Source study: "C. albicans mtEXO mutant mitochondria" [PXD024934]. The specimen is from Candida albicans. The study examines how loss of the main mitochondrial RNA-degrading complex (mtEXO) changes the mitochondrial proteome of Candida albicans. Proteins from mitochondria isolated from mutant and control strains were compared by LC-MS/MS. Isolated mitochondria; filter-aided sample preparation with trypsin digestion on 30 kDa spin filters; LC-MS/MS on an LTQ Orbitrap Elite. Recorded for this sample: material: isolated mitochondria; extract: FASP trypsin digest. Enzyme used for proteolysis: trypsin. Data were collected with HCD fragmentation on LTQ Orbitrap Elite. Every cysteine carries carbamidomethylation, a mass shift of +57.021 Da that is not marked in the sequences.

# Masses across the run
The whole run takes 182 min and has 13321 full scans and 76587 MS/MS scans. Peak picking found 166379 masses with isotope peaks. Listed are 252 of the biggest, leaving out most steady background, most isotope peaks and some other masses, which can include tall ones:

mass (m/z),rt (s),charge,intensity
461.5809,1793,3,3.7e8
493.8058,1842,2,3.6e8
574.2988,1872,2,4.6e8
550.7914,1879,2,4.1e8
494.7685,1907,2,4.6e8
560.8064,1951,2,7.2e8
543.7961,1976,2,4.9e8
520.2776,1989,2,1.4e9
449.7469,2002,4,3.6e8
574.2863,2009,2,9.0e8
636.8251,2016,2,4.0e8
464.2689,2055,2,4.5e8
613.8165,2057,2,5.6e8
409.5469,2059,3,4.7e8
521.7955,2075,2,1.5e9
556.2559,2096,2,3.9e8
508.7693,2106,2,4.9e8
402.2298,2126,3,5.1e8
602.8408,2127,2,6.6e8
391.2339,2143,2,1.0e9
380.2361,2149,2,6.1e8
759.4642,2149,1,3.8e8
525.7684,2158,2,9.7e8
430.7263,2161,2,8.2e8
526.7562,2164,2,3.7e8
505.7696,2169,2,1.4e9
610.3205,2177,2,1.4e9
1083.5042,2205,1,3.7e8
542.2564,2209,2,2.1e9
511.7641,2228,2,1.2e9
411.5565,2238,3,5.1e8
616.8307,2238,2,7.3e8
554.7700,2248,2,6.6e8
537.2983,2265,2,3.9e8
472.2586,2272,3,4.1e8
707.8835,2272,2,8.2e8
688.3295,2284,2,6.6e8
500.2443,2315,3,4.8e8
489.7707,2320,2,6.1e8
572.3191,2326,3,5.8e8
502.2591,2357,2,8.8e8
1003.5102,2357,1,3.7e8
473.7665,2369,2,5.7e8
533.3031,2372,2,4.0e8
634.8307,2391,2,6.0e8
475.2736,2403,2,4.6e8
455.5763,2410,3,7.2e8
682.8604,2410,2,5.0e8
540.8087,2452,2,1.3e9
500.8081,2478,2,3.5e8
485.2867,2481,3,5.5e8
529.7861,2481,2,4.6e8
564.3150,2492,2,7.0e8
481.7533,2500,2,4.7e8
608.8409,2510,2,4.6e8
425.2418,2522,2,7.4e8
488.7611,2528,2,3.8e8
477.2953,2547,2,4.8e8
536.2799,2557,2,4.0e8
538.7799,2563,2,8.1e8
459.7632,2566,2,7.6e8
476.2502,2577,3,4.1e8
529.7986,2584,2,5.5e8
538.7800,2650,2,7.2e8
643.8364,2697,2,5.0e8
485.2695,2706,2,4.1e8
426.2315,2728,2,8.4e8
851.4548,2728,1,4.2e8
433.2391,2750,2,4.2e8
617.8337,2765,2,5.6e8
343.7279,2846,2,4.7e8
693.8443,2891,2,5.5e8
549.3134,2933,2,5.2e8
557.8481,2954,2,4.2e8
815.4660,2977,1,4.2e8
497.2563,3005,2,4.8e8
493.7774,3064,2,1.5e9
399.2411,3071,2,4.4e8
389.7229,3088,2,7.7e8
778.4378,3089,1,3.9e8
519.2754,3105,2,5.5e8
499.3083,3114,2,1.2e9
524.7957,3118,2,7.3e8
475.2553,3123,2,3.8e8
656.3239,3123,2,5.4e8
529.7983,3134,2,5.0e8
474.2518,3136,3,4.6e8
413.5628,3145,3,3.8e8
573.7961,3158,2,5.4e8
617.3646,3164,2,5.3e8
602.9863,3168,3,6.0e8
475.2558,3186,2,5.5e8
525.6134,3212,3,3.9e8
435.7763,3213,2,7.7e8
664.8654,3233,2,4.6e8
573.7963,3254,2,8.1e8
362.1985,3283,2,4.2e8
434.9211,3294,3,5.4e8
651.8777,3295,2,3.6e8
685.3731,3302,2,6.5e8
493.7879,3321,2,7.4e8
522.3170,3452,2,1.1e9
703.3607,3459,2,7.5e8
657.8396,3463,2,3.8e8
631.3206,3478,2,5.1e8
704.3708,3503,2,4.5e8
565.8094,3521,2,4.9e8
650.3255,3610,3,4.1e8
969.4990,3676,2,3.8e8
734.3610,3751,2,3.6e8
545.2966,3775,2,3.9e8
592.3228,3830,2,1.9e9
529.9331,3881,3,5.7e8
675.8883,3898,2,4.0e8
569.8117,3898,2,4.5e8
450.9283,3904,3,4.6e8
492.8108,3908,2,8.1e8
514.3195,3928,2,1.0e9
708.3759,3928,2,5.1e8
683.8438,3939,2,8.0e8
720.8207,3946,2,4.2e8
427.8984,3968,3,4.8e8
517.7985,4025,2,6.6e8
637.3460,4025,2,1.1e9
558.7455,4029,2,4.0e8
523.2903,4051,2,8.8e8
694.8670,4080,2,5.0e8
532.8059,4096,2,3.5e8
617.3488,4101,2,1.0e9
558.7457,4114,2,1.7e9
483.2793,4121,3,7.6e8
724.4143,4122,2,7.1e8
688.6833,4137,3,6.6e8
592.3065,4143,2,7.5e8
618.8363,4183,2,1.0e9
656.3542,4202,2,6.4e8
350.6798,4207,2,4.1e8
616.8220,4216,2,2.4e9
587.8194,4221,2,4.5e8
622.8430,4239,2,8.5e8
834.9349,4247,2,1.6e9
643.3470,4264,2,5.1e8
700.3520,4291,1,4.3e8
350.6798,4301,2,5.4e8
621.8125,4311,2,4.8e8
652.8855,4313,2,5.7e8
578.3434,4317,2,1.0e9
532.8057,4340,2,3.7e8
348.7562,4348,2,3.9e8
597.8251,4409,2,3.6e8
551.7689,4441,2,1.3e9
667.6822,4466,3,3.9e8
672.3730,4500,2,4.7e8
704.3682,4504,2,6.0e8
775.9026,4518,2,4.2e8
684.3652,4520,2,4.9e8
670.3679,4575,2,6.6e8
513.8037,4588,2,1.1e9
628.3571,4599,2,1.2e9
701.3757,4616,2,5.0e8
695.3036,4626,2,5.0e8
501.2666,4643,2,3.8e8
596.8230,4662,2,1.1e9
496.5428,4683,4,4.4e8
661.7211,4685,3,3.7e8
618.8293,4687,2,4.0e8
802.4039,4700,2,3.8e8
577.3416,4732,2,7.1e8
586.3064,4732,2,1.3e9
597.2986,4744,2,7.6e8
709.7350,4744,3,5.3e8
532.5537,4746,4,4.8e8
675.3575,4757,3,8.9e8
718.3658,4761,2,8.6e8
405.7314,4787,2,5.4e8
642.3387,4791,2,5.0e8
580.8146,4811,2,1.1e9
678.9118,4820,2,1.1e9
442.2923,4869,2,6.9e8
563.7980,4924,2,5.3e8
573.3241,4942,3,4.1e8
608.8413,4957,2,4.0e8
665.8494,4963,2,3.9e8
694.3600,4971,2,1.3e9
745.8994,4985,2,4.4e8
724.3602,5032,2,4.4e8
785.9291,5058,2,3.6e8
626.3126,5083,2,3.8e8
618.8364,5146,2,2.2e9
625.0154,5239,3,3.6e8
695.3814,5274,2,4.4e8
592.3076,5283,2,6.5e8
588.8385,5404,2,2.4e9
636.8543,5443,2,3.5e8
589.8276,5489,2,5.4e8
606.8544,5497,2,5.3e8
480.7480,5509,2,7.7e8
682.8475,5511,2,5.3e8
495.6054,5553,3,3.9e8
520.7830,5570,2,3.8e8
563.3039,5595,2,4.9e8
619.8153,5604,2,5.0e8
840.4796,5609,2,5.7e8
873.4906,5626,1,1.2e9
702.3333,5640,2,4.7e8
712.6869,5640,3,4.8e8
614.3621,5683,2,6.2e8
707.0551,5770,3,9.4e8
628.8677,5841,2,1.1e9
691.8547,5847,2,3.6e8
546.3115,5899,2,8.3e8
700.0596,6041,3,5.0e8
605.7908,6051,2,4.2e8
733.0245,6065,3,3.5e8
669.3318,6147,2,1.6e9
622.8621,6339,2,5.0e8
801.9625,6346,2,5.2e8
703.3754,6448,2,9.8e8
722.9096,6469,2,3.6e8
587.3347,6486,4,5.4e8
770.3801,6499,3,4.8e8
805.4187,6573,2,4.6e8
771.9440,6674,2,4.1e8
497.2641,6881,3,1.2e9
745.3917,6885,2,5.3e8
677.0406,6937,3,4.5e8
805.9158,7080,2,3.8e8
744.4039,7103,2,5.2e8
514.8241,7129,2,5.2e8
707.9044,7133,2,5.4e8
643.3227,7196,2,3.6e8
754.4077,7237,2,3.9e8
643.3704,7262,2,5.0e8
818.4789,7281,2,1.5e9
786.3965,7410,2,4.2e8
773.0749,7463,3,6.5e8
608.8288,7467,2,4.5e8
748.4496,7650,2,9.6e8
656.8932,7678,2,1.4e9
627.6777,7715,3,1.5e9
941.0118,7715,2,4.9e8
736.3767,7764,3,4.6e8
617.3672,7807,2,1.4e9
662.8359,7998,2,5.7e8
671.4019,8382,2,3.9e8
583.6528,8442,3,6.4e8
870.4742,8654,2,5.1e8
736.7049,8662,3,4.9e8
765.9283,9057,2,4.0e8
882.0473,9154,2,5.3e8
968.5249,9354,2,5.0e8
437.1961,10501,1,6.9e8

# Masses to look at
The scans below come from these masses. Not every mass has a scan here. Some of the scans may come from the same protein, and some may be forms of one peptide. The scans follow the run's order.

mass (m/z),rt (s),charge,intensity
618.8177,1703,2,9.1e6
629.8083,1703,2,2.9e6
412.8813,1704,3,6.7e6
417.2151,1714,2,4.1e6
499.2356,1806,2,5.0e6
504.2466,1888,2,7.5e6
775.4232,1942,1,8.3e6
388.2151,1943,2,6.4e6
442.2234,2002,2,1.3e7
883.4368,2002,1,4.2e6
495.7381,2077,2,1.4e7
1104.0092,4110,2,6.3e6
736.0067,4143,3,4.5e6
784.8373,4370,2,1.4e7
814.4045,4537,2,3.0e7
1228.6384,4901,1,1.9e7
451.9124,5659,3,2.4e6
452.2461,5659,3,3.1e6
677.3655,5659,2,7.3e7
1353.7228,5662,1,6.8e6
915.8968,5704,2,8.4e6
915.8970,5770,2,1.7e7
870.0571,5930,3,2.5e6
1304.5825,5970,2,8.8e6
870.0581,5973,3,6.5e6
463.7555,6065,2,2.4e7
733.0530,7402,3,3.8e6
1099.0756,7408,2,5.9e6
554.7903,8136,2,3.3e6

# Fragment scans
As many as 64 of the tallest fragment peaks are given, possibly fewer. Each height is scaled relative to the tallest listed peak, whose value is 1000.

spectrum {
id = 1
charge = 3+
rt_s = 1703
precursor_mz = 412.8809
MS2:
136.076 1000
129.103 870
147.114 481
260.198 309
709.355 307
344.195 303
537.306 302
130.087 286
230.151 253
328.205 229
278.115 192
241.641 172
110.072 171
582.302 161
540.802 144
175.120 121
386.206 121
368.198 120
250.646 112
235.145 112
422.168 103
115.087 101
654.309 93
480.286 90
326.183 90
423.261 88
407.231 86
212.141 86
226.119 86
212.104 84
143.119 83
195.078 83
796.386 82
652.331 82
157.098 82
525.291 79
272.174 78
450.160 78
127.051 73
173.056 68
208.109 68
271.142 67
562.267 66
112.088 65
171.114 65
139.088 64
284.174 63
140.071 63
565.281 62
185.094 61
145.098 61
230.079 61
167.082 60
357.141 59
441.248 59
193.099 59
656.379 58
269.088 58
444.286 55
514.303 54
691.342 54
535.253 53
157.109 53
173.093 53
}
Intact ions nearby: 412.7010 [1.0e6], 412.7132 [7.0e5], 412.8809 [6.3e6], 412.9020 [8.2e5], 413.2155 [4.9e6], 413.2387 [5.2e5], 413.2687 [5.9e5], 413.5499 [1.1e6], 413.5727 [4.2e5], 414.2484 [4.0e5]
Assigned peaks: y_1-H2O = 129.10 | y_1-NH3 = 130.09 | imm Y = 136.08 | y_1 = 147.11 | PS-CO internal = 157.10 | PS-H2O internal = 167.08 | GD internal = 173.06 | PS internal = 185.09 | NP internal = 212.10 | b_2-H2O = 212.14 | GDG internal = 230.08 | b_2 = 230.15 | y_2 = 260.20 | GGY internal = 278.12 | b_3-H2O = 326.18 | b_3 = 344.20 | PSGD internal = 357.14 | y_3 = 423.26 | b_4 = 441.25 | y_4 = 480.29 | y_5 = 537.31 | y_6 = 652.33 | y_7-H2O = 691.34 | y_7 = 709.36 | y_8 = 796.39
Shortlist:
  TKNPSGDGGYLK [0.99]
From: 1,3-beta-glucanosyltransferase PGA4 (PGA4, Q5AJY5)

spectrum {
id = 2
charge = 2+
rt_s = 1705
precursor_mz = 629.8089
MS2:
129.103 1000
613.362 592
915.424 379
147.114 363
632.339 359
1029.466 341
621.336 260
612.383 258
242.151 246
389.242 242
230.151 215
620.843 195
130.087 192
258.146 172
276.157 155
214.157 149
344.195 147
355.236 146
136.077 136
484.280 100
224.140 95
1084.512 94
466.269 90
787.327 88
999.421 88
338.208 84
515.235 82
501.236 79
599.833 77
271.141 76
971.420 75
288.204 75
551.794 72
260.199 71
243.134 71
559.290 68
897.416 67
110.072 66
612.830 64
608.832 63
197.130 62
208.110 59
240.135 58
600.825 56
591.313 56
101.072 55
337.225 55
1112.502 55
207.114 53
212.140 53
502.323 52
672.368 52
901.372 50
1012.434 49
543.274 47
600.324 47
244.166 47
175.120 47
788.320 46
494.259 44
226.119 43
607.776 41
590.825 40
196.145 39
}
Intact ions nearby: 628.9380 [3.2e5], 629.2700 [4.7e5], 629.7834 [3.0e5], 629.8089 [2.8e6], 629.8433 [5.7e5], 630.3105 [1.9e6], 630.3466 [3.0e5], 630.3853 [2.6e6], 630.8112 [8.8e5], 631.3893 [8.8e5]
Assigned peaks: y_1-H2O = 129.10 | y_1-NH3 = 130.09 | imm Y = 136.08 | y_1 = 147.11 | b_2-H2O = 212.14 | b_2 = 230.15 | y_2 = 260.20 | b_3 = 344.20 | y_10²⁺ = 515.24 | y_9-H2O = 897.42 | y_9 = 915.42 | a_10 = 971.42 | b_10 = 999.42 | y_10-NH3 = 1012.43 | y_10 = 1029.47 | a_11 = 1084.51 | b_11 = 1112.50
Shortlist:
  TKNPSGDGGYLK plus a sodium ion in place of a proton (+21.982 Da), site not determined [0.40]
From: 1,3-beta-glucanosyltransferase PGA4 (PGA4, Q5AJY5), if the peptide is right

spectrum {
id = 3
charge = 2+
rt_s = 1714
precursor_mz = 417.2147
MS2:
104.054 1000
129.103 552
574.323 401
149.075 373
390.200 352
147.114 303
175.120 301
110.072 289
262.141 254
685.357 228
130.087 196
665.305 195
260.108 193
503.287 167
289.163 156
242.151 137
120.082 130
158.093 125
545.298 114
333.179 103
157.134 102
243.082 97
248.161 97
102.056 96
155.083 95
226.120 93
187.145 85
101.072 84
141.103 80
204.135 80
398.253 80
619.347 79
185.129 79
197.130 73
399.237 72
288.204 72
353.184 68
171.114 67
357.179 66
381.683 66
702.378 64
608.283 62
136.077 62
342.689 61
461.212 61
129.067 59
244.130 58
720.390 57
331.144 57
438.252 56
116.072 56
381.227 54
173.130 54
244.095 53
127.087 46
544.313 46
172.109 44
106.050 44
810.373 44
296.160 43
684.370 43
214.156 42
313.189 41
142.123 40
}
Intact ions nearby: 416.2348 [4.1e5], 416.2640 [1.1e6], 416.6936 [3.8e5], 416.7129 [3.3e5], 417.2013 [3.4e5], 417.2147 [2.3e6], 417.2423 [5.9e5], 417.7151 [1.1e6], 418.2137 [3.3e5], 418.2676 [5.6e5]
Assigned peaks: imm Q = 101.07 | imm M = 104.05 | GA internal = 129.07 | y_1-H2O = 129.10 | y_1-NH3 = 130.09 | y_1 = 147.11 | AL-CO internal = 157.13 | LG internal = 171.11 | AL internal = 185.13 | ALG internal = 242.15 | b_2-NH3 = 243.08 | GAD internal = 244.10 | y_2-H2O = 244.13 | b_2 = 260.11 | y_2 = 262.14 | QAL internal = 313.19 | b_3 = 331.14 | y_3 = 333.18 | y_7-H2O²⁺ = 342.69 | LGAD internal = 357.18 | y_4 = 390.20 | y_5 = 503.29 | y_6 = 574.32 | y_7-H2O = 684.37 | y_7-NH3 = 685.36 | y_7 = 702.38
Shortlist:
  MQALGADK [0.99]
From: Mitochondrial thiamine pyrophosphate carrier 1 (CTP1, A0A1D8PJV4)
Likely also present: APGFGDNR (2+), giving y_1 = 175.12 | b_3 = 226.12 | y_2 = 289.16 | y_4 = 461.21 | y_5 = 608.28 | y_6 = 665.31

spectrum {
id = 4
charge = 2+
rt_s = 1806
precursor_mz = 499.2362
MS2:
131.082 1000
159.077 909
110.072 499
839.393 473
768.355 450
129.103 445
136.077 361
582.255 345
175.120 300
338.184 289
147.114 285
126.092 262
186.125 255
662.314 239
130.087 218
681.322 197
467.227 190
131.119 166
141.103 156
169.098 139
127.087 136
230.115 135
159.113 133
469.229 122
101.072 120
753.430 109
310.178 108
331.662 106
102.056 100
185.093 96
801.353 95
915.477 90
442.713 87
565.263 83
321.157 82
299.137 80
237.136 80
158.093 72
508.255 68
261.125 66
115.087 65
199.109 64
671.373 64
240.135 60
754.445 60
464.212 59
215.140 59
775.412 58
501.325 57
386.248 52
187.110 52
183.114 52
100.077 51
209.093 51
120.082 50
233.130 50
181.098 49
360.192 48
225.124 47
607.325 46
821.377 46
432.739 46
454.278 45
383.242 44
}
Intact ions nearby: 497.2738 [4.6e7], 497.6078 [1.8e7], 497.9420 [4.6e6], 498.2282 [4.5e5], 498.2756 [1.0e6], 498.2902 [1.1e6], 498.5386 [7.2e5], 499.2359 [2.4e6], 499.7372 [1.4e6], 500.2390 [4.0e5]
Assigned peaks: imm E = 102.06 | a_2 = 131.08 | imm Y = 136.08 | y_1-NH3 = 158.09 | b_2 = 159.08 | SV-CO internal = 159.11 | SV-H2O internal = 169.10 | y_1 = 175.12 | SV internal = 187.11 | b_3 = 230.12 | b_4-H2O = 299.14 | y_2-NH3 = 321.16 | y_2 = 338.18 | y_3 = 467.23 | y_4 = 582.26 | y_5 = 681.32 | y_6 = 768.36 | y_7-H2O = 821.38 | y_7 = 839.39
Shortlist:
  SAASVDEYR [0.99]
From: 1,3-beta-glucanosyltransferase PGA4 (PGA4, Q5AJY5)

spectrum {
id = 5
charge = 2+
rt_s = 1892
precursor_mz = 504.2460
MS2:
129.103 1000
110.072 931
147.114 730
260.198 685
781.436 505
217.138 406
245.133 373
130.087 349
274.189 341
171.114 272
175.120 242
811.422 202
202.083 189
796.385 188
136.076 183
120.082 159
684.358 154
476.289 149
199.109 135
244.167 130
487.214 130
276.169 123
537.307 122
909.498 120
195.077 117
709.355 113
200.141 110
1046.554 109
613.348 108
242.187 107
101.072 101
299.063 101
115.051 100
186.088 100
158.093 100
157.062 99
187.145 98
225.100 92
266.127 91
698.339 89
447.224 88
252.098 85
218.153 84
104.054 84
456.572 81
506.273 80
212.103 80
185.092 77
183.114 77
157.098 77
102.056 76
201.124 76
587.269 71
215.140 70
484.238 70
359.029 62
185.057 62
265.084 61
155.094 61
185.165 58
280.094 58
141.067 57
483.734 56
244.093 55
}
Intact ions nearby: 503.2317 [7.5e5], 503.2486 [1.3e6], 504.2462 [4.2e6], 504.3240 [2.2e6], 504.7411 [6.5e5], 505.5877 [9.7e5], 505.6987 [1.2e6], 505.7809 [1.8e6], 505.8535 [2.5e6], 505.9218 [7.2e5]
Compared with scan 1, the neutral mass is about 229.14 Da lighter. Shared peaks include that scan's y_1, y_2, y_5, y_7 and y_8. Moved by the same mass: scan 1's b_4 to 212.10 (b_2 here).
Assigned peaks: y_1-H2O = 129.10 | y_1-NH3 = 130.09 | imm Y = 136.08 | y_1 = 147.11 | b_2-NH3 = 195.08 | b_2 = 212.10 | y_2-H2O = 242.19 | y_2 = 260.20 | y_9²⁺ = 447.22 | y_5 = 537.31 | y_7 = 709.36 | y_8 = 796.39
Shortlist:
  NPSGDGGYLK [0.99]
From: 1,3-beta-glucanosyltransferase PGA4 (PGA4, Q5AJY5)

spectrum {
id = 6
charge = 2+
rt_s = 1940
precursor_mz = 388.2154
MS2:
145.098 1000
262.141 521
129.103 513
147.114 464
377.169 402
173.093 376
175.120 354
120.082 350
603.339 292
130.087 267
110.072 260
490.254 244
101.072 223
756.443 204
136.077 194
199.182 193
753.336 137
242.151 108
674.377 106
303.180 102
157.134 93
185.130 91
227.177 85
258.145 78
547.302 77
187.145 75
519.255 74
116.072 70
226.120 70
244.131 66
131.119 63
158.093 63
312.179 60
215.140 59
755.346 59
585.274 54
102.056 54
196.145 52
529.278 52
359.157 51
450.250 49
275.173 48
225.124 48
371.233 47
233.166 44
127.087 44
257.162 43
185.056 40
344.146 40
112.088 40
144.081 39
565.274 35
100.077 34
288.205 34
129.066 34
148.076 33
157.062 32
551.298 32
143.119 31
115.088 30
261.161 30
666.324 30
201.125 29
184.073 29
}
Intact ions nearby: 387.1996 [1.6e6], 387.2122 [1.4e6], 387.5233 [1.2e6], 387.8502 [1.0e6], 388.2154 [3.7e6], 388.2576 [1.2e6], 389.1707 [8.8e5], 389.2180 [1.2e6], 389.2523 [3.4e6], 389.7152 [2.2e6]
Assigned peaks: y_1-H2O = 129.10 | y_1-NH3 = 130.09 | a_2 = 145.10 | y_1 = 147.11 | AL-CO internal = 157.13 | b_2 = 173.09 | AL internal = 185.13 | LI-CO internal = 199.18 | LI internal = 227.18 | y_2-H2O = 244.13 | y_2 = 262.14 | IDD internal = 344.15 | y_3-H2O = 359.16 | y_3 = 377.17 | y_4 = 490.25 | y_5 = 603.34 | y_6 = 674.38
Shortlist:
  TALIDDK [0.99]
From: Mitochondrial thiamine pyrophosphate carrier 1 (CTP1, A0A1D8PJV4)

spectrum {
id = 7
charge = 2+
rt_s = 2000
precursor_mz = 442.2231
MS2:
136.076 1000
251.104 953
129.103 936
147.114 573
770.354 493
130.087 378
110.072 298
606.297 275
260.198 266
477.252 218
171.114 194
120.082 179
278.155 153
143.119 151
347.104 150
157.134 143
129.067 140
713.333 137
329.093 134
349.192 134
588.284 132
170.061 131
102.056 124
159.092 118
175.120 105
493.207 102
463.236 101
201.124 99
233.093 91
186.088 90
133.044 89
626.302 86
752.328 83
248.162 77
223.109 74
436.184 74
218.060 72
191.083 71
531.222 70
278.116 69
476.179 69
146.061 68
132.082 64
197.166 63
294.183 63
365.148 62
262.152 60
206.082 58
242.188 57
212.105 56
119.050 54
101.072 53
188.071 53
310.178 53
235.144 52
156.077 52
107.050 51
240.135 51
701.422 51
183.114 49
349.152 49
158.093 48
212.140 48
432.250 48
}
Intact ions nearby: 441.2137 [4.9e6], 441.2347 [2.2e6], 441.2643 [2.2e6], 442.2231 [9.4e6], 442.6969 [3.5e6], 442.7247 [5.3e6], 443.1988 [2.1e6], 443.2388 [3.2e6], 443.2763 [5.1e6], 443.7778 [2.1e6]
Assigned peaks: y_1-H2O = 129.10 | y_1-NH3 = 130.09 | imm Y = 136.08 | a_2 = 143.12 | y_1 = 147.11 | b_2 = 171.11 | b_3-H2O = 240.14 | y_2 = 278.16 | YNA internal = 349.15 | y_3 = 349.19 | SYN internal = 365.15 | SYNA internal = 436.18 | y_4 = 463.24 | b_6-H2O = 588.28 | b_6 = 606.30 | y_5 = 626.30 | y_6 = 713.33 | y_7 = 770.35
Shortlist:
  LGSYNAMK [0.99]
From: Mitochondrial thiamine pyrophosphate carrier 1 (CTP1, A0A1D8PJV4)

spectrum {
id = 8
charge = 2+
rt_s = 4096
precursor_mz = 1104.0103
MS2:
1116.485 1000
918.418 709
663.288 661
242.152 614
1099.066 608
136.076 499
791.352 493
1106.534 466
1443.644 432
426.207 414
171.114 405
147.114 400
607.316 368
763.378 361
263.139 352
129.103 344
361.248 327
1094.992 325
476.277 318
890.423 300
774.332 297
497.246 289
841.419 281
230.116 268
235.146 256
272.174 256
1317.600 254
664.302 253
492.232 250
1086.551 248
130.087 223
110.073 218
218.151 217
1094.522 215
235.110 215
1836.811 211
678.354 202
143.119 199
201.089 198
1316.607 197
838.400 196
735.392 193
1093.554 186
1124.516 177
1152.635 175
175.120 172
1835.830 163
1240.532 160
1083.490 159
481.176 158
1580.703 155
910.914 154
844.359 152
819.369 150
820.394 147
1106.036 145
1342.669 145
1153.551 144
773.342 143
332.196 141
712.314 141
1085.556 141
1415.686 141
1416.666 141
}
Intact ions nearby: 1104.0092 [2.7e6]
Assigned peaks: imm H = 110.07 | y_1-H2O = 129.10 | y_1-NH3 = 130.09 | imm Y = 136.08 | a_2 = 143.12 | y_1 = 147.11 | b_2 = 171.11 | AE internal = 201.09 | y_2 = 218.15 | AY internal = 235.11 | YV-CO internal = 235.15 | b_3 = 242.15 | YV internal = 263.14 | y_3 = 332.20 | y_4 = 492.23 | y_6 = 663.29 | b_8 = 763.38 | y_7-NH3 = 774.33 | y_7 = 791.35 | y_15²⁺ = 819.37 | b_9 = 820.39 | y_8 = 890.42 | y_17²⁺ = 918.42 | precursor-NH3²⁺ = 1094.99 | y_10 = 1124.52 | b_13 = 1316.61 | b_13 M+1 = 1317.60 | b_14 = 1415.69 | y_13 = 1443.64 | y_14 = 1580.70 | y_17 = 1835.83
Shortlist:
  GLAEPTGHGFDAYVQGNCNAK via the M+1 peak [0.99]
From: 1,3-beta-glucanosyltransferase PGA4 (PGA4, Q5AJY5)

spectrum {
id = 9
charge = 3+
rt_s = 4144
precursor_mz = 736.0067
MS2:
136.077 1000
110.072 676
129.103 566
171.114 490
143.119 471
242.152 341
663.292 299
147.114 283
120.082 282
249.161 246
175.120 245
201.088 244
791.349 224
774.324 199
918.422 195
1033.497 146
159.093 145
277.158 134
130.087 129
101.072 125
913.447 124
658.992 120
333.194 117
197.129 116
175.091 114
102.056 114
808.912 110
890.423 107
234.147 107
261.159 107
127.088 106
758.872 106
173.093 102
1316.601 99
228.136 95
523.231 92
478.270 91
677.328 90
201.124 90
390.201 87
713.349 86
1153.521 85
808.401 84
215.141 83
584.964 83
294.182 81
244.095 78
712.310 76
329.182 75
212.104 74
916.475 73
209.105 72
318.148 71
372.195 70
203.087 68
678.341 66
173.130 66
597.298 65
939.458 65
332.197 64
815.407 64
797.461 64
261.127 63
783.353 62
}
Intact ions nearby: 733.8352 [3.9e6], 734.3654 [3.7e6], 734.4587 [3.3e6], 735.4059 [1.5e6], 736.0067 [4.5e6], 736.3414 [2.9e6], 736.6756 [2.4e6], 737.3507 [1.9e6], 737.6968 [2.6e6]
Assigned peaks: imm Q = 101.07 | imm E = 102.06 | imm H = 110.07 | imm F = 120.08 | y_1-H2O = 129.10 | y_1-NH3 = 130.09 | imm Y = 136.08 | a_2 = 143.12 | y_1 = 147.11 | b_2 = 171.11 | AE-CO internal = 173.09 | AE internal = 201.09 | y_2-NH3 = 201.12 | VQ internal = 228.14 | b_3 = 242.15 | y_3 = 332.20 | y_6 = 663.29 | y_7-NH3 = 774.32 | y_7 = 791.35 | y_8 = 890.42 | y_17²⁺ = 918.42 | b_12 = 1153.52 | b_13 = 1316.60
Shortlist:
  GLAEPTGHGFDAYVQGNCNAK [0.90]
From: 1,3-beta-glucanosyltransferase PGA4 (PGA4, Q5AJY5)

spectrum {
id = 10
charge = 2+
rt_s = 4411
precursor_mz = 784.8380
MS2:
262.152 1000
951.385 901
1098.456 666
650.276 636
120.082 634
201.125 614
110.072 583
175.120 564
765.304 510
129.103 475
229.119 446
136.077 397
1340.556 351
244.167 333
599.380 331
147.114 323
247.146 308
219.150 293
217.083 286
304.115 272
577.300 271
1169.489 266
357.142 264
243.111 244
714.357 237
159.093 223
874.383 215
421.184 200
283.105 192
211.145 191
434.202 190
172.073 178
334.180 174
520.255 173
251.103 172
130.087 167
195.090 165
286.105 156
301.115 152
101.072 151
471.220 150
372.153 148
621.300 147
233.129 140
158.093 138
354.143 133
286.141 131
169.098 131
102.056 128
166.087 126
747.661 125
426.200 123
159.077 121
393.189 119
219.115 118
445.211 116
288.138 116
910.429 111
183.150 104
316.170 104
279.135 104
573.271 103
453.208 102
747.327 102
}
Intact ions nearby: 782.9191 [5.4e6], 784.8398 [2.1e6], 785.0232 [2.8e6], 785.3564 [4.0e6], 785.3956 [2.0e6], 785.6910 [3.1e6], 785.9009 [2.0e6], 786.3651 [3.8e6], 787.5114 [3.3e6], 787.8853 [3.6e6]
Assigned peaks: imm E = 102.06 | imm F = 120.08 | y_1-NH3 = 158.09 | imm W = 159.09 | y_1 = 175.12 | a_2 = 201.13 | b_2 = 229.12 | GNA internal = 243.11 | EGN-H2O internal = 283.11 | SES-H2O internal = 286.11 | b_3 = 286.14 | EGN internal = 301.12 | SES internal = 304.12 | EGNA internal = 372.15 | y_4 = 434.20 | b_5-H2O = 453.21 | b_5 = 471.22 | y_6 = 650.28 | y_7 = 765.30 | y_8 = 951.39 | y_9 = 1098.46 | y_10 = 1169.49 | y_12 = 1340.56
Shortlist:
  VEGNAFWDSESGDR [0.99]
From: 1,3-beta-glucanosyltransferase PGA4 (PGA4, Q5AJY5)

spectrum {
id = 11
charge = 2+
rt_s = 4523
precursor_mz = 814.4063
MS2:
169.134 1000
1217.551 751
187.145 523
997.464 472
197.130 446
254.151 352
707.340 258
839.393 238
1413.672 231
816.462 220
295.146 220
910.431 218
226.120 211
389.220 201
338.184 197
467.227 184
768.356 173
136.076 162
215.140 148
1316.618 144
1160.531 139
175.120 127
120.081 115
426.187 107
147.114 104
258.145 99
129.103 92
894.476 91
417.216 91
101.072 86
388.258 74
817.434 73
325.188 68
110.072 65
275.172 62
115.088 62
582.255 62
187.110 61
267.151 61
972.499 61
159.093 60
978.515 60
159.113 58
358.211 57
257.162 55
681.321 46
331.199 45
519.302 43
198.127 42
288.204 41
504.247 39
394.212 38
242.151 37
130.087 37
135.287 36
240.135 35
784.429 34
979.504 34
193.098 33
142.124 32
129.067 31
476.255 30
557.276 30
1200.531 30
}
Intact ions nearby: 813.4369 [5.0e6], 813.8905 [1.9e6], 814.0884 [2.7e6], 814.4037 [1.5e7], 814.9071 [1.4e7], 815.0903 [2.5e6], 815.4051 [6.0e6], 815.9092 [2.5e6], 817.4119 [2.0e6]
Against scan 4, the neutral mass is about 630.34 Da heavier. Shared peaks include that scan's y_1, y_2, y_3, y_4, y_5, y_6 and y_7.
Assigned peaks: imm Y = 136.08 | SV-CO internal = 159.11 | y_1 = 175.12 | SV internal = 187.11 | a_2 = 187.15 | b_2-H2O = 197.13 | b_2 = 215.14 | ASV-H2O internal = 240.14 | PVG internal = 254.15 | ASV internal = 258.15 | y_2 = 338.18 | PVGY internal = 417.22 | y_3 = 467.23 | PVGYS internal = 504.25 | y_4 = 582.26 | y_5 = 681.32 | y_13²⁺ = 707.34 | y_6 = 768.36 | y_7 = 839.39 | y_8 = 910.43 | y_9 = 997.46 | y_10 = 1160.53 | y_11-NH3 = 1200.53 | y_11 = 1217.55 | y_12 = 1316.62 | y_13 = 1413.67
Shortlist:
  TIPVGYSAASVDEYR [0.99]
From: 1,3-beta-glucanosyltransferase PGA4 (PGA4, Q5AJY5)

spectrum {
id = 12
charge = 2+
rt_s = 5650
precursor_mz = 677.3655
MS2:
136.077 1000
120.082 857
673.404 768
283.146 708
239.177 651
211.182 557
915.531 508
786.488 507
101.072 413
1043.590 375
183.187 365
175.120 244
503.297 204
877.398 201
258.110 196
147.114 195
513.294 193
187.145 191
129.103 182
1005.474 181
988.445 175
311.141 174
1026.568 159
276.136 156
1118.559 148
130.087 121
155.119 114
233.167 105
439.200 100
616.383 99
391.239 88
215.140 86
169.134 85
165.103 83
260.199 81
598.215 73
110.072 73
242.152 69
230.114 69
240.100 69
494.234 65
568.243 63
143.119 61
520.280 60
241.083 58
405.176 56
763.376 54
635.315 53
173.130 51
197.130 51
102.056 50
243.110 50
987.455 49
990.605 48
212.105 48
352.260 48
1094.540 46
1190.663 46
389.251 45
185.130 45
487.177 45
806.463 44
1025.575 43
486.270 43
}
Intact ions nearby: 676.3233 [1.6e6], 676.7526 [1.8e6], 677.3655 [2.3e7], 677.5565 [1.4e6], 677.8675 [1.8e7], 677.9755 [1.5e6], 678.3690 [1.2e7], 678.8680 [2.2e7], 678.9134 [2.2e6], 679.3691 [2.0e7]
Assigned peaks: imm Q = 101.07 | imm E = 102.06 | imm F = 120.08 | imm Y = 136.08 | y_1 = 175.12 | TI-CO internal = 187.15 | TI-H2O internal = 197.13 | TI internal = 215.14 | QE-CO internal = 230.11 | QE-H2O internal = 240.10 | QE internal = 258.11 | FQ internal = 276.14 | a_2 = 283.15 | b_2 = 311.14 | y_3 = 389.25 | FQE internal = 405.18 | b_3 = 439.20 | y_4-NH3 = 486.27 | y_4 = 503.30 | y_9-H2O²⁺ = 513.29 | b_4 = 568.24 | y_5 = 616.38 | y_6 = 673.40 | y_7 = 786.49 | y_8 = 915.53 | y_9-H2O = 1025.58 | y_9-NH3 = 1026.57 | y_9 = 1043.59 | y_10 = 1190.66
Shortlist:
  YFQELGINTIR [0.99]
From: 1,3-beta-glucanosyltransferase PGA4 (PGA4, Q5AJY5)

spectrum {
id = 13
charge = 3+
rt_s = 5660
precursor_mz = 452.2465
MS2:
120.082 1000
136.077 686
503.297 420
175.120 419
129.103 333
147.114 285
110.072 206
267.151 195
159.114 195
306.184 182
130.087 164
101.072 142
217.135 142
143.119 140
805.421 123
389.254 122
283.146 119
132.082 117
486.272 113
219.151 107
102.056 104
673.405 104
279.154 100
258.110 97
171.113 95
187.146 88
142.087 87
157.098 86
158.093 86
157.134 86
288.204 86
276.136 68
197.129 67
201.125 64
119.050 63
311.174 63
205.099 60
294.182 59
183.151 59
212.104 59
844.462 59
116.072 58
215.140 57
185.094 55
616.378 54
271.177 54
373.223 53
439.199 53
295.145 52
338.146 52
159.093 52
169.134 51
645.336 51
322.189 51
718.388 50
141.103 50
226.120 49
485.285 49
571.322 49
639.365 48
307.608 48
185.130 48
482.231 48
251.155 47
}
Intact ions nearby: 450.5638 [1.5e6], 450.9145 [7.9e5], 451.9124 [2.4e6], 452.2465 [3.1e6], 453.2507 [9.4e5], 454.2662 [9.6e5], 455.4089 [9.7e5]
Assigned peaks: imm Q = 101.07 | imm E = 102.06 | imm F = 120.08 | imm Y = 136.08 | LG-CO internal = 143.12 | y_1-NH3 = 158.09 | LG internal = 171.11 | y_1 = 175.12 | TI-CO internal = 187.15 | TI-H2O internal = 197.13 | TI internal = 215.14 | QE internal = 258.11 | y_2-NH3 = 271.18 | FQ internal = 276.14 | a_2 = 283.15 | y_2 = 288.20 | y_3 = 389.25 | b_3 = 439.20 | y_4-H2O = 485.29 | y_4-NH3 = 486.27 | y_4 = 503.30 | y_5 = 616.38 | y_6 = 673.41
Shortlist:
  YFQELGINTIR via the M+1 peak [0.99]
From: 1,3-beta-glucanosyltransferase PGA4 (PGA4, Q5AJY5)

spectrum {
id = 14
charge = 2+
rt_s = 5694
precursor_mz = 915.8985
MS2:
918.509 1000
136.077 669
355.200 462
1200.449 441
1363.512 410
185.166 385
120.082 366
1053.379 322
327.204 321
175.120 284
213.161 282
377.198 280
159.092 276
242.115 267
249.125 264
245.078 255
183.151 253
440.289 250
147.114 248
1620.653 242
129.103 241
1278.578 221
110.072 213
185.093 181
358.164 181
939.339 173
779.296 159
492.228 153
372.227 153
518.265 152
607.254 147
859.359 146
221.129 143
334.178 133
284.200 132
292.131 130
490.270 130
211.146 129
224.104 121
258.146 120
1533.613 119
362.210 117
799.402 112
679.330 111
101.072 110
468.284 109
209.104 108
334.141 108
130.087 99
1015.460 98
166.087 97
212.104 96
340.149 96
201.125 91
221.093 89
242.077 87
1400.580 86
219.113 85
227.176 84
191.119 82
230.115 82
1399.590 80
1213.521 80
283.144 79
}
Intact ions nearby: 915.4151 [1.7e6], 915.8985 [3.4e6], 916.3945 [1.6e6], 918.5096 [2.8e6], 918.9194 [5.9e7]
Assigned peaks: imm F = 120.08 | imm Y = 136.08 | y_1 = 175.12 | a_2 = 183.15 | b_2 = 211.15 | PSG-H2O internal = 224.10 | PSG internal = 242.12 | SGL internal = 258.15 | a_4 = 327.20 | GLY internal = 334.18 | b_4 = 355.20 | y_3 = 377.20 | a_5 = 440.29 | b_5 = 468.28 | y_4 = 492.23 | PSGLY internal = 518.27 | y_5 = 607.25 | y_7 = 779.30 | y_15²⁺ = 859.36 | y_8 = 939.34 | y_9 = 1053.38 | y_10 = 1200.45 | y_11 = 1363.51 | y_13 = 1533.61 | y_14 = 1620.65
Shortlist:
  LPSGLYFNCGDDDMAR [0.99]
From: 1,3-beta-glucanosyltransferase PGA4 (PGA4, Q5AJY5)

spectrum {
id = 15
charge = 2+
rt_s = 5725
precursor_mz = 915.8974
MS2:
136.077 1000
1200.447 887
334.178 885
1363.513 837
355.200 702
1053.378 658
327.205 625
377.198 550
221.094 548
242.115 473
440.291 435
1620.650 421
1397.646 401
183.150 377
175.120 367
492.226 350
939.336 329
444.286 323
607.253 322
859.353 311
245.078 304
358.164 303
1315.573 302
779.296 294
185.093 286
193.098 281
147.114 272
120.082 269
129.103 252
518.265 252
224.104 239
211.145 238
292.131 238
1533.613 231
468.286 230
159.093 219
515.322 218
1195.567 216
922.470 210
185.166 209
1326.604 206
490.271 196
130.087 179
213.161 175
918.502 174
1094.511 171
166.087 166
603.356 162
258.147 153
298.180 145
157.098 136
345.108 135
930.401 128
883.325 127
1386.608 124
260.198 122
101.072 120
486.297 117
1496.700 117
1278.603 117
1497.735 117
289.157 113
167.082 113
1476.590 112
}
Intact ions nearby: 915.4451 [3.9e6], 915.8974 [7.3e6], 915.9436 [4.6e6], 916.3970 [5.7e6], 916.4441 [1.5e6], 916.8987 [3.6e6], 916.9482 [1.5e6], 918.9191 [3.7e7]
The same precursor as scan 14. Shared peaks include scan 14's y_7, y_8, y_9, y_10, y_11, y_13, y_14 and y_15²⁺.
Assigned peaks: imm F = 120.08 | imm Y = 136.08 | PS-CO internal = 157.10 | PS-H2O internal = 167.08 | y_1 = 175.12 | a_2 = 183.15 | PS internal = 185.09 | b_2 = 211.15 | PSG-H2O internal = 224.10 | PSG internal = 242.12 | SGL internal = 258.15 | b_3 = 298.18 | a_4 = 327.21 | GLY internal = 334.18 | b_4 = 355.20 | y_3 = 377.20 | a_5 = 440.29 | b_5 = 468.29 | y_4 = 492.23 | PSGLY internal = 518.27 | y_5 = 607.25 | y_7 = 779.30 | y_15²⁺ = 859.35 | y_8 = 939.34 | y_9 = 1053.38 | y_10 = 1200.45 | y_11 = 1363.51 | y_12 = 1476.59 | y_13 = 1533.61 | y_14 = 1620.65
Shortlist:
  LPSGLYFNCGDDDMAR [0.99]
From: 1,3-beta-glucanosyltransferase PGA4 (PGA4, Q5AJY5)

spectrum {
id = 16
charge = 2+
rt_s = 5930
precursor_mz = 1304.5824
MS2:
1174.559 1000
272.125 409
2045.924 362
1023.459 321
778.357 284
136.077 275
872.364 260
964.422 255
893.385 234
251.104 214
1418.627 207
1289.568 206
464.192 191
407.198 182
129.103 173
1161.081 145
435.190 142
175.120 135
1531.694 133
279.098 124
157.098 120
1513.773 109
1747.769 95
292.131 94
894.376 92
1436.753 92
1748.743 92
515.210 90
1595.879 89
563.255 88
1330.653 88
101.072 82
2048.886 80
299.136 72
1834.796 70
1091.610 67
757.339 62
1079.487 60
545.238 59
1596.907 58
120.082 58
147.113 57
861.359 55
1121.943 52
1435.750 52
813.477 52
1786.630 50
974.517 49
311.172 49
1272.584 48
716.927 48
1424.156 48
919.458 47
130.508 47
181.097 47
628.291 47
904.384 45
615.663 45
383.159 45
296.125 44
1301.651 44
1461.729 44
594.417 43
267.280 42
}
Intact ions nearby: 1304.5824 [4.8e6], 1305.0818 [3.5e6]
Assigned peaks: imm Q = 101.07 | a_2 = 129.10 | imm Y = 136.08 | b_2 = 157.10 | y_1 = 175.12 | DY-CO internal = 251.10 | b_3 = 272.13 | DY internal = 279.10 | YQ internal = 292.13 | PGGS internal = 299.14 | a_4 = 407.20 | b_4 = 435.19 | y_3 = 464.19 | PGGSSE internal = 515.21 | b_5-H2O = 545.24 | b_5 = 563.26 | y_6 = 778.36 | y_7 = 893.39 | y_8 = 964.42 | y_19²⁺ = 1023.46 | y_10 = 1174.56 | y_11 = 1289.57 | y_12 = 1418.63 | y_13 = 1531.69 | y_15 = 1747.77 | y_16 = 1834.80 | b_20 = 2045.92
Shortlist:
  GVDYQPGGSSELEDPLADTNVCER [0.99]
From: 1,3-beta-glucanosyltransferase PGA4 (PGA4, Q5AJY5)

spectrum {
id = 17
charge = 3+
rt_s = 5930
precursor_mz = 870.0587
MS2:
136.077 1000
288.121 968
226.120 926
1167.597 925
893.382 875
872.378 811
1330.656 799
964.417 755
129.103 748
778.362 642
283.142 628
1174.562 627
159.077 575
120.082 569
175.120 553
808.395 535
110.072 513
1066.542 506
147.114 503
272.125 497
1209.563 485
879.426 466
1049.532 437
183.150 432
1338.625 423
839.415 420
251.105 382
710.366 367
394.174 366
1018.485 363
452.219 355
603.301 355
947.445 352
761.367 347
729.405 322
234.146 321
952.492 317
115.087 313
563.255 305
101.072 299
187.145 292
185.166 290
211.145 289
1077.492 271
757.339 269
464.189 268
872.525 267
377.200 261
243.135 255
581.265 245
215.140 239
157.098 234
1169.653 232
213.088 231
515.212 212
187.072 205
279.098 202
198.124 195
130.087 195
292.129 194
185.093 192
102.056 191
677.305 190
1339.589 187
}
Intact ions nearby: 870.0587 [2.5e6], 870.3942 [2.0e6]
Same neutral mass as scan 16, in a different charge state and at about the same time. The peaks in common include that scan's b_3, b_5, y_1, y_3, y_6, y_7, y_8 and y_10.
Assigned peaks: imm Q = 101.07 | imm E = 102.06 | a_2 = 129.10 | imm Y = 136.08 | b_2 = 157.10 | y_1 = 175.12 | b_3 = 272.13 | QPG internal = 283.14 | ADT internal = 288.12 | y_3 = 464.19 | PGGSSE internal = 515.21 | b_5 = 563.26 | y_5 = 677.31 | y_6 = 778.36 | y_7 = 893.38 | y_8 = 964.42 | y_9 = 1077.49 | y_10 = 1174.56
Shortlist:
  GVDYQPGGSSELEDPLADTNVCER [0.90]
From: 1,3-beta-glucanosyltransferase PGA4 (PGA4, Q5AJY5)

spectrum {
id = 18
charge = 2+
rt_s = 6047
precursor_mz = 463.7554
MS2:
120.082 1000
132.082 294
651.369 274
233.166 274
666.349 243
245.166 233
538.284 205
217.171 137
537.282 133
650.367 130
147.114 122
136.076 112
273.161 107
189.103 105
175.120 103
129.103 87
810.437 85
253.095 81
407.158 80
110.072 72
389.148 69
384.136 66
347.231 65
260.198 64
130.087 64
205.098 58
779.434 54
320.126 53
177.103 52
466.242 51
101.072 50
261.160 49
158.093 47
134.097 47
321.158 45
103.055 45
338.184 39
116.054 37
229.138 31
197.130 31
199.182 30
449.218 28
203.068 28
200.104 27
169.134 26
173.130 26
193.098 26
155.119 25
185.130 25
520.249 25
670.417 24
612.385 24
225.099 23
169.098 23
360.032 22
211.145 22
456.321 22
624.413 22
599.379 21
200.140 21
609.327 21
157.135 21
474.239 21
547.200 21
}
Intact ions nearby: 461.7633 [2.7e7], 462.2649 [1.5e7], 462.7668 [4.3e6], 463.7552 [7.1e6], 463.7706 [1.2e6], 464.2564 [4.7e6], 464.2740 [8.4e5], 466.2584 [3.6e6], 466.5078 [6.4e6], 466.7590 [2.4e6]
Assigned peaks: imm F = 120.08 | y_1-H2O = 129.10 | y_1-NH3 = 130.09 | y_1 = 147.11 | a_2 = 233.17 | y_2 = 260.20 | b_2 = 261.16 | GFD internal = 320.13 | y_3 = 347.23 | GFDS internal = 407.16 | y_5 = 609.33 | y_6 = 666.35 | y_7 = 779.43
Shortlist:
  FLGFDSIK [0.99]
From: Mitochondrial thiamine pyrophosphate carrier 1 (CTP1, A0A1D8PJV4)

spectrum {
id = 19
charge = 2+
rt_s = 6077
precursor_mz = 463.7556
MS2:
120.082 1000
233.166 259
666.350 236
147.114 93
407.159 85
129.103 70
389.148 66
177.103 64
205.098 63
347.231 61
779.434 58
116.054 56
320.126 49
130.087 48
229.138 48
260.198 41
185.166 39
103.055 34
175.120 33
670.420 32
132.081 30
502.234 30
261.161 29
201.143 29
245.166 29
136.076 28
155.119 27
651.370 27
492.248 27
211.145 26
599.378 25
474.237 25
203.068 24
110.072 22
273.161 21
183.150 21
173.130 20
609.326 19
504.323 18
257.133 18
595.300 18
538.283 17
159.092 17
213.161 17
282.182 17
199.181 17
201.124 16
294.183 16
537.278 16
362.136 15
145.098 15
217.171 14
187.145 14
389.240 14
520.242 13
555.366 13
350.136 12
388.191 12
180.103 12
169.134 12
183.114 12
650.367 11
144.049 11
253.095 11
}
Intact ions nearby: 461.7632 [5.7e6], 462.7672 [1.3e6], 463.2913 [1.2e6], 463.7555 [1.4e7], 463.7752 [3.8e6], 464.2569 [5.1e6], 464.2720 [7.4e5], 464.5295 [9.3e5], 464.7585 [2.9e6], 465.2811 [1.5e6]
The same precursor as scan 18. The peaks in common include that scan's b_2, y_1, y_2, y_3, y_5, y_6 and y_7.
Assigned peaks: imm F = 120.08 | y_1-H2O = 129.10 | y_1-NH3 = 130.09 | y_1 = 147.11 | SI-CO internal = 173.13 | GF-CO internal = 177.10 | SI-H2O internal = 183.11 | SI internal = 201.12 | DS internal = 203.07 | GF internal = 205.10 | a_2 = 233.17 | y_2 = 260.20 | b_2 = 261.16 | GFD internal = 320.13 | y_3 = 347.23 | FDS internal = 350.14 | GFDS internal = 407.16 | y_5 = 609.33 | y_6 = 666.35 | y_7 = 779.43
Shortlist:
  FLGFDSIK [0.99]
From: Mitochondrial thiamine pyrophosphate carrier 1 (CTP1, A0A1D8PJV4)

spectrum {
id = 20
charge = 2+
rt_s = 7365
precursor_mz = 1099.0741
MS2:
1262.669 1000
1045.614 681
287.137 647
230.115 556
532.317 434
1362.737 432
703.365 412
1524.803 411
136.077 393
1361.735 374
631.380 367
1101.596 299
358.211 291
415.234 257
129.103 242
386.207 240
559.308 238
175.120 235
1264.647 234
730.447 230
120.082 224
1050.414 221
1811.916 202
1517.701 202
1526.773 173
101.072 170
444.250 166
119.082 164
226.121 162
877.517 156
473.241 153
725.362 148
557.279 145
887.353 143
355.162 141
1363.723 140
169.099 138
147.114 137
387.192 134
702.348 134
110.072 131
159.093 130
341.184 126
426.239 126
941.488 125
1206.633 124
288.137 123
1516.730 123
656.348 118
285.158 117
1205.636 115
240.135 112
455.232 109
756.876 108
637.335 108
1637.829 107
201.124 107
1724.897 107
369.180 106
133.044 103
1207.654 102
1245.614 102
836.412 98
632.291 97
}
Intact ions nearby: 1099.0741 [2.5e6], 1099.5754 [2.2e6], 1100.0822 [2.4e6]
Assigned peaks: imm Q = 101.07 | imm F = 120.08 | y_1-H2O = 129.10 | imm C(cam) = 133.04 | imm Y = 136.08 | y_1 = 147.11 | PA internal = 169.10 | SL internal = 201.12 | b_2 = 230.12 | QGV internal = 285.16 | b_3 = 287.14 | a_4 = 358.21 | b_4-NH3 = 369.18 | b_4 = 386.21 | PAFV internal = 415.23 | b_5-H2O = 455.23 | b_5 = 473.24 | y_5 = 532.32 | y_6 = 631.38 | y_7 = 730.45 | b_8 = 836.41 | y_8 = 877.52 | y_10 = 1045.61 | y_11 = 1205.64 | y_11 M+1 = 1206.63 | y_12 = 1262.67 | y_13 = 1361.74 | y_13 M+1 = 1362.74 | y_14 = 1524.80 | y_16 = 1724.90 | y_17 = 1811.92
Shortlist:
  TQGVSSLYVGCPAFVVGNTLK [0.99]
From: Mitochondrial thiamine pyrophosphate carrier 1 (CTP1, A0A1D8PJV4)

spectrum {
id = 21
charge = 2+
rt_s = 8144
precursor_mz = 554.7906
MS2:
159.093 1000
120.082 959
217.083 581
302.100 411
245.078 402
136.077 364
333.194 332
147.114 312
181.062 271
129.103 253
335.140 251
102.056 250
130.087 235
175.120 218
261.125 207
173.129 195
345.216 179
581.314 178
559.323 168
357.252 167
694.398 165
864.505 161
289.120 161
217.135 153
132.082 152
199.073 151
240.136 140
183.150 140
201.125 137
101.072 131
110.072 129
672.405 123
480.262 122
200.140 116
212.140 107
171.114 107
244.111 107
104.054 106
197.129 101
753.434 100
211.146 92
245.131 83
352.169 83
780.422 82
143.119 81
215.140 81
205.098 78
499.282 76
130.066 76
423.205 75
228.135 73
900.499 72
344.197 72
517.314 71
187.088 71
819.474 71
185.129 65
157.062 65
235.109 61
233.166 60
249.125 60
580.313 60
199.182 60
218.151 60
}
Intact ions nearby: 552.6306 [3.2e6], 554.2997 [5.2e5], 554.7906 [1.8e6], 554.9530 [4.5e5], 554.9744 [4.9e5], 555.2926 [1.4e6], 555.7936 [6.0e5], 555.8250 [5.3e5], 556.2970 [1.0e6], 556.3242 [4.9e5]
Assigned peaks: imm E = 102.06 | imm F = 120.08 | y_1-H2O = 129.10 | y_1-NH3 = 130.09 | GL-CO internal = 143.12 | y_1 = 147.11 | imm W = 159.09 | GL internal = 171.11 | LT-H2O internal = 197.13 | LT internal = 215.14 | a_2 = 217.08 | b_2 = 245.08 | TF internal = 249.13 | b_3 = 302.10 | y_2 = 333.19 | y_3 = 480.26 | y_4 = 581.31 | y_5 = 694.40 | y_7 = 864.51
Shortlist:
  DEGLLTFWK [0.99]
From: Mitochondrial thiamine pyrophosphate carrier 1 (CTP1, A0A1D8PJV4)

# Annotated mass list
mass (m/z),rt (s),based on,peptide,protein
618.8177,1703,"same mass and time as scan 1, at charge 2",TKNPSGDGGYLK,PGA4
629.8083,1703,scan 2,TKNPSGDGGYLK + a sodium ion in place of a proton (+21.982 Da) (site open) (only a guess),"PGA4, if the peptide is right"
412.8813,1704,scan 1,TKNPSGDGGYLK,PGA4
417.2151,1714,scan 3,MQALGADK,CTP1
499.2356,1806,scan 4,SAASVDEYR,PGA4
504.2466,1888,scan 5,NPSGDGGYLK,PGA4
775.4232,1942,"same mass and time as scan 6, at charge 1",TALIDDK,CTP1
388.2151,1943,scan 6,TALIDDK,CTP1
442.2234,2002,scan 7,LGSYNAMK,CTP1
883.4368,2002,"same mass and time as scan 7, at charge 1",LGSYNAMK,CTP1
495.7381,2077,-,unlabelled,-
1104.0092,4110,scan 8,GLAEPTGHGFDAYVQGNCNAK via the M+1 peak,PGA4
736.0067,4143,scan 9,GLAEPTGHGFDAYVQGNCNAK,PGA4
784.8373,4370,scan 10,VEGNAFWDSESGDR,PGA4
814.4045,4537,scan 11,TIPVGYSAASVDEYR,PGA4
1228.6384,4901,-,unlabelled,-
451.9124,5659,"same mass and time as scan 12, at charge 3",YFQELGINTIR,PGA4
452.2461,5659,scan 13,YFQELGINTIR via the M+1 peak,PGA4
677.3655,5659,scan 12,YFQELGINTIR,PGA4
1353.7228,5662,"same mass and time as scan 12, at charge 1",YFQELGINTIR,PGA4
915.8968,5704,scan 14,LPSGLYFNCGDDDMAR,PGA4
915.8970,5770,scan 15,LPSGLYFNCGDDDMAR,PGA4
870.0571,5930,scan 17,GVDYQPGGSSELEDPLADTNVCER,PGA4
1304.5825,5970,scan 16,GVDYQPGGSSELEDPLADTNVCER,PGA4
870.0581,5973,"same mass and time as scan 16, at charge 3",GVDYQPGGSSELEDPLADTNVCER,PGA4
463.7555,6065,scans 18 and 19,FLGFDSIK,CTP1
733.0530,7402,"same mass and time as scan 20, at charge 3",TQGVSSLYVGCPAFVVGNTLK,CTP1
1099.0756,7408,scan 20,TQGVSSLYVGCPAFVVGNTLK,CTP1
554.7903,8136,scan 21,DEGLLTFWK,CTP1

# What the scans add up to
- Scans 1, 4, 5, 8, 9, 10, 11, 12, 13, 14, 15, 16 and 17: 9 peptides of 1,3-beta-glucanosyltransferase PGA4 (PGA4, Q5AJY5). These scans cover residues 24-37, 42-65, 69-79, 184-214, 321-332 and 365-385 of its 451 residues. Scan 2 may belong here too.
- Scans 3, 6, 7, 18, 19, 20 and 21: 6 peptides of Mitochondrial thiamine pyrophosphate carrier 1 (CTP1, A0A1D8PJV4). These scans cover residues 61-81, 86-93, 132-138, 184-191, 236-243 and 258-266 of its 294 residues.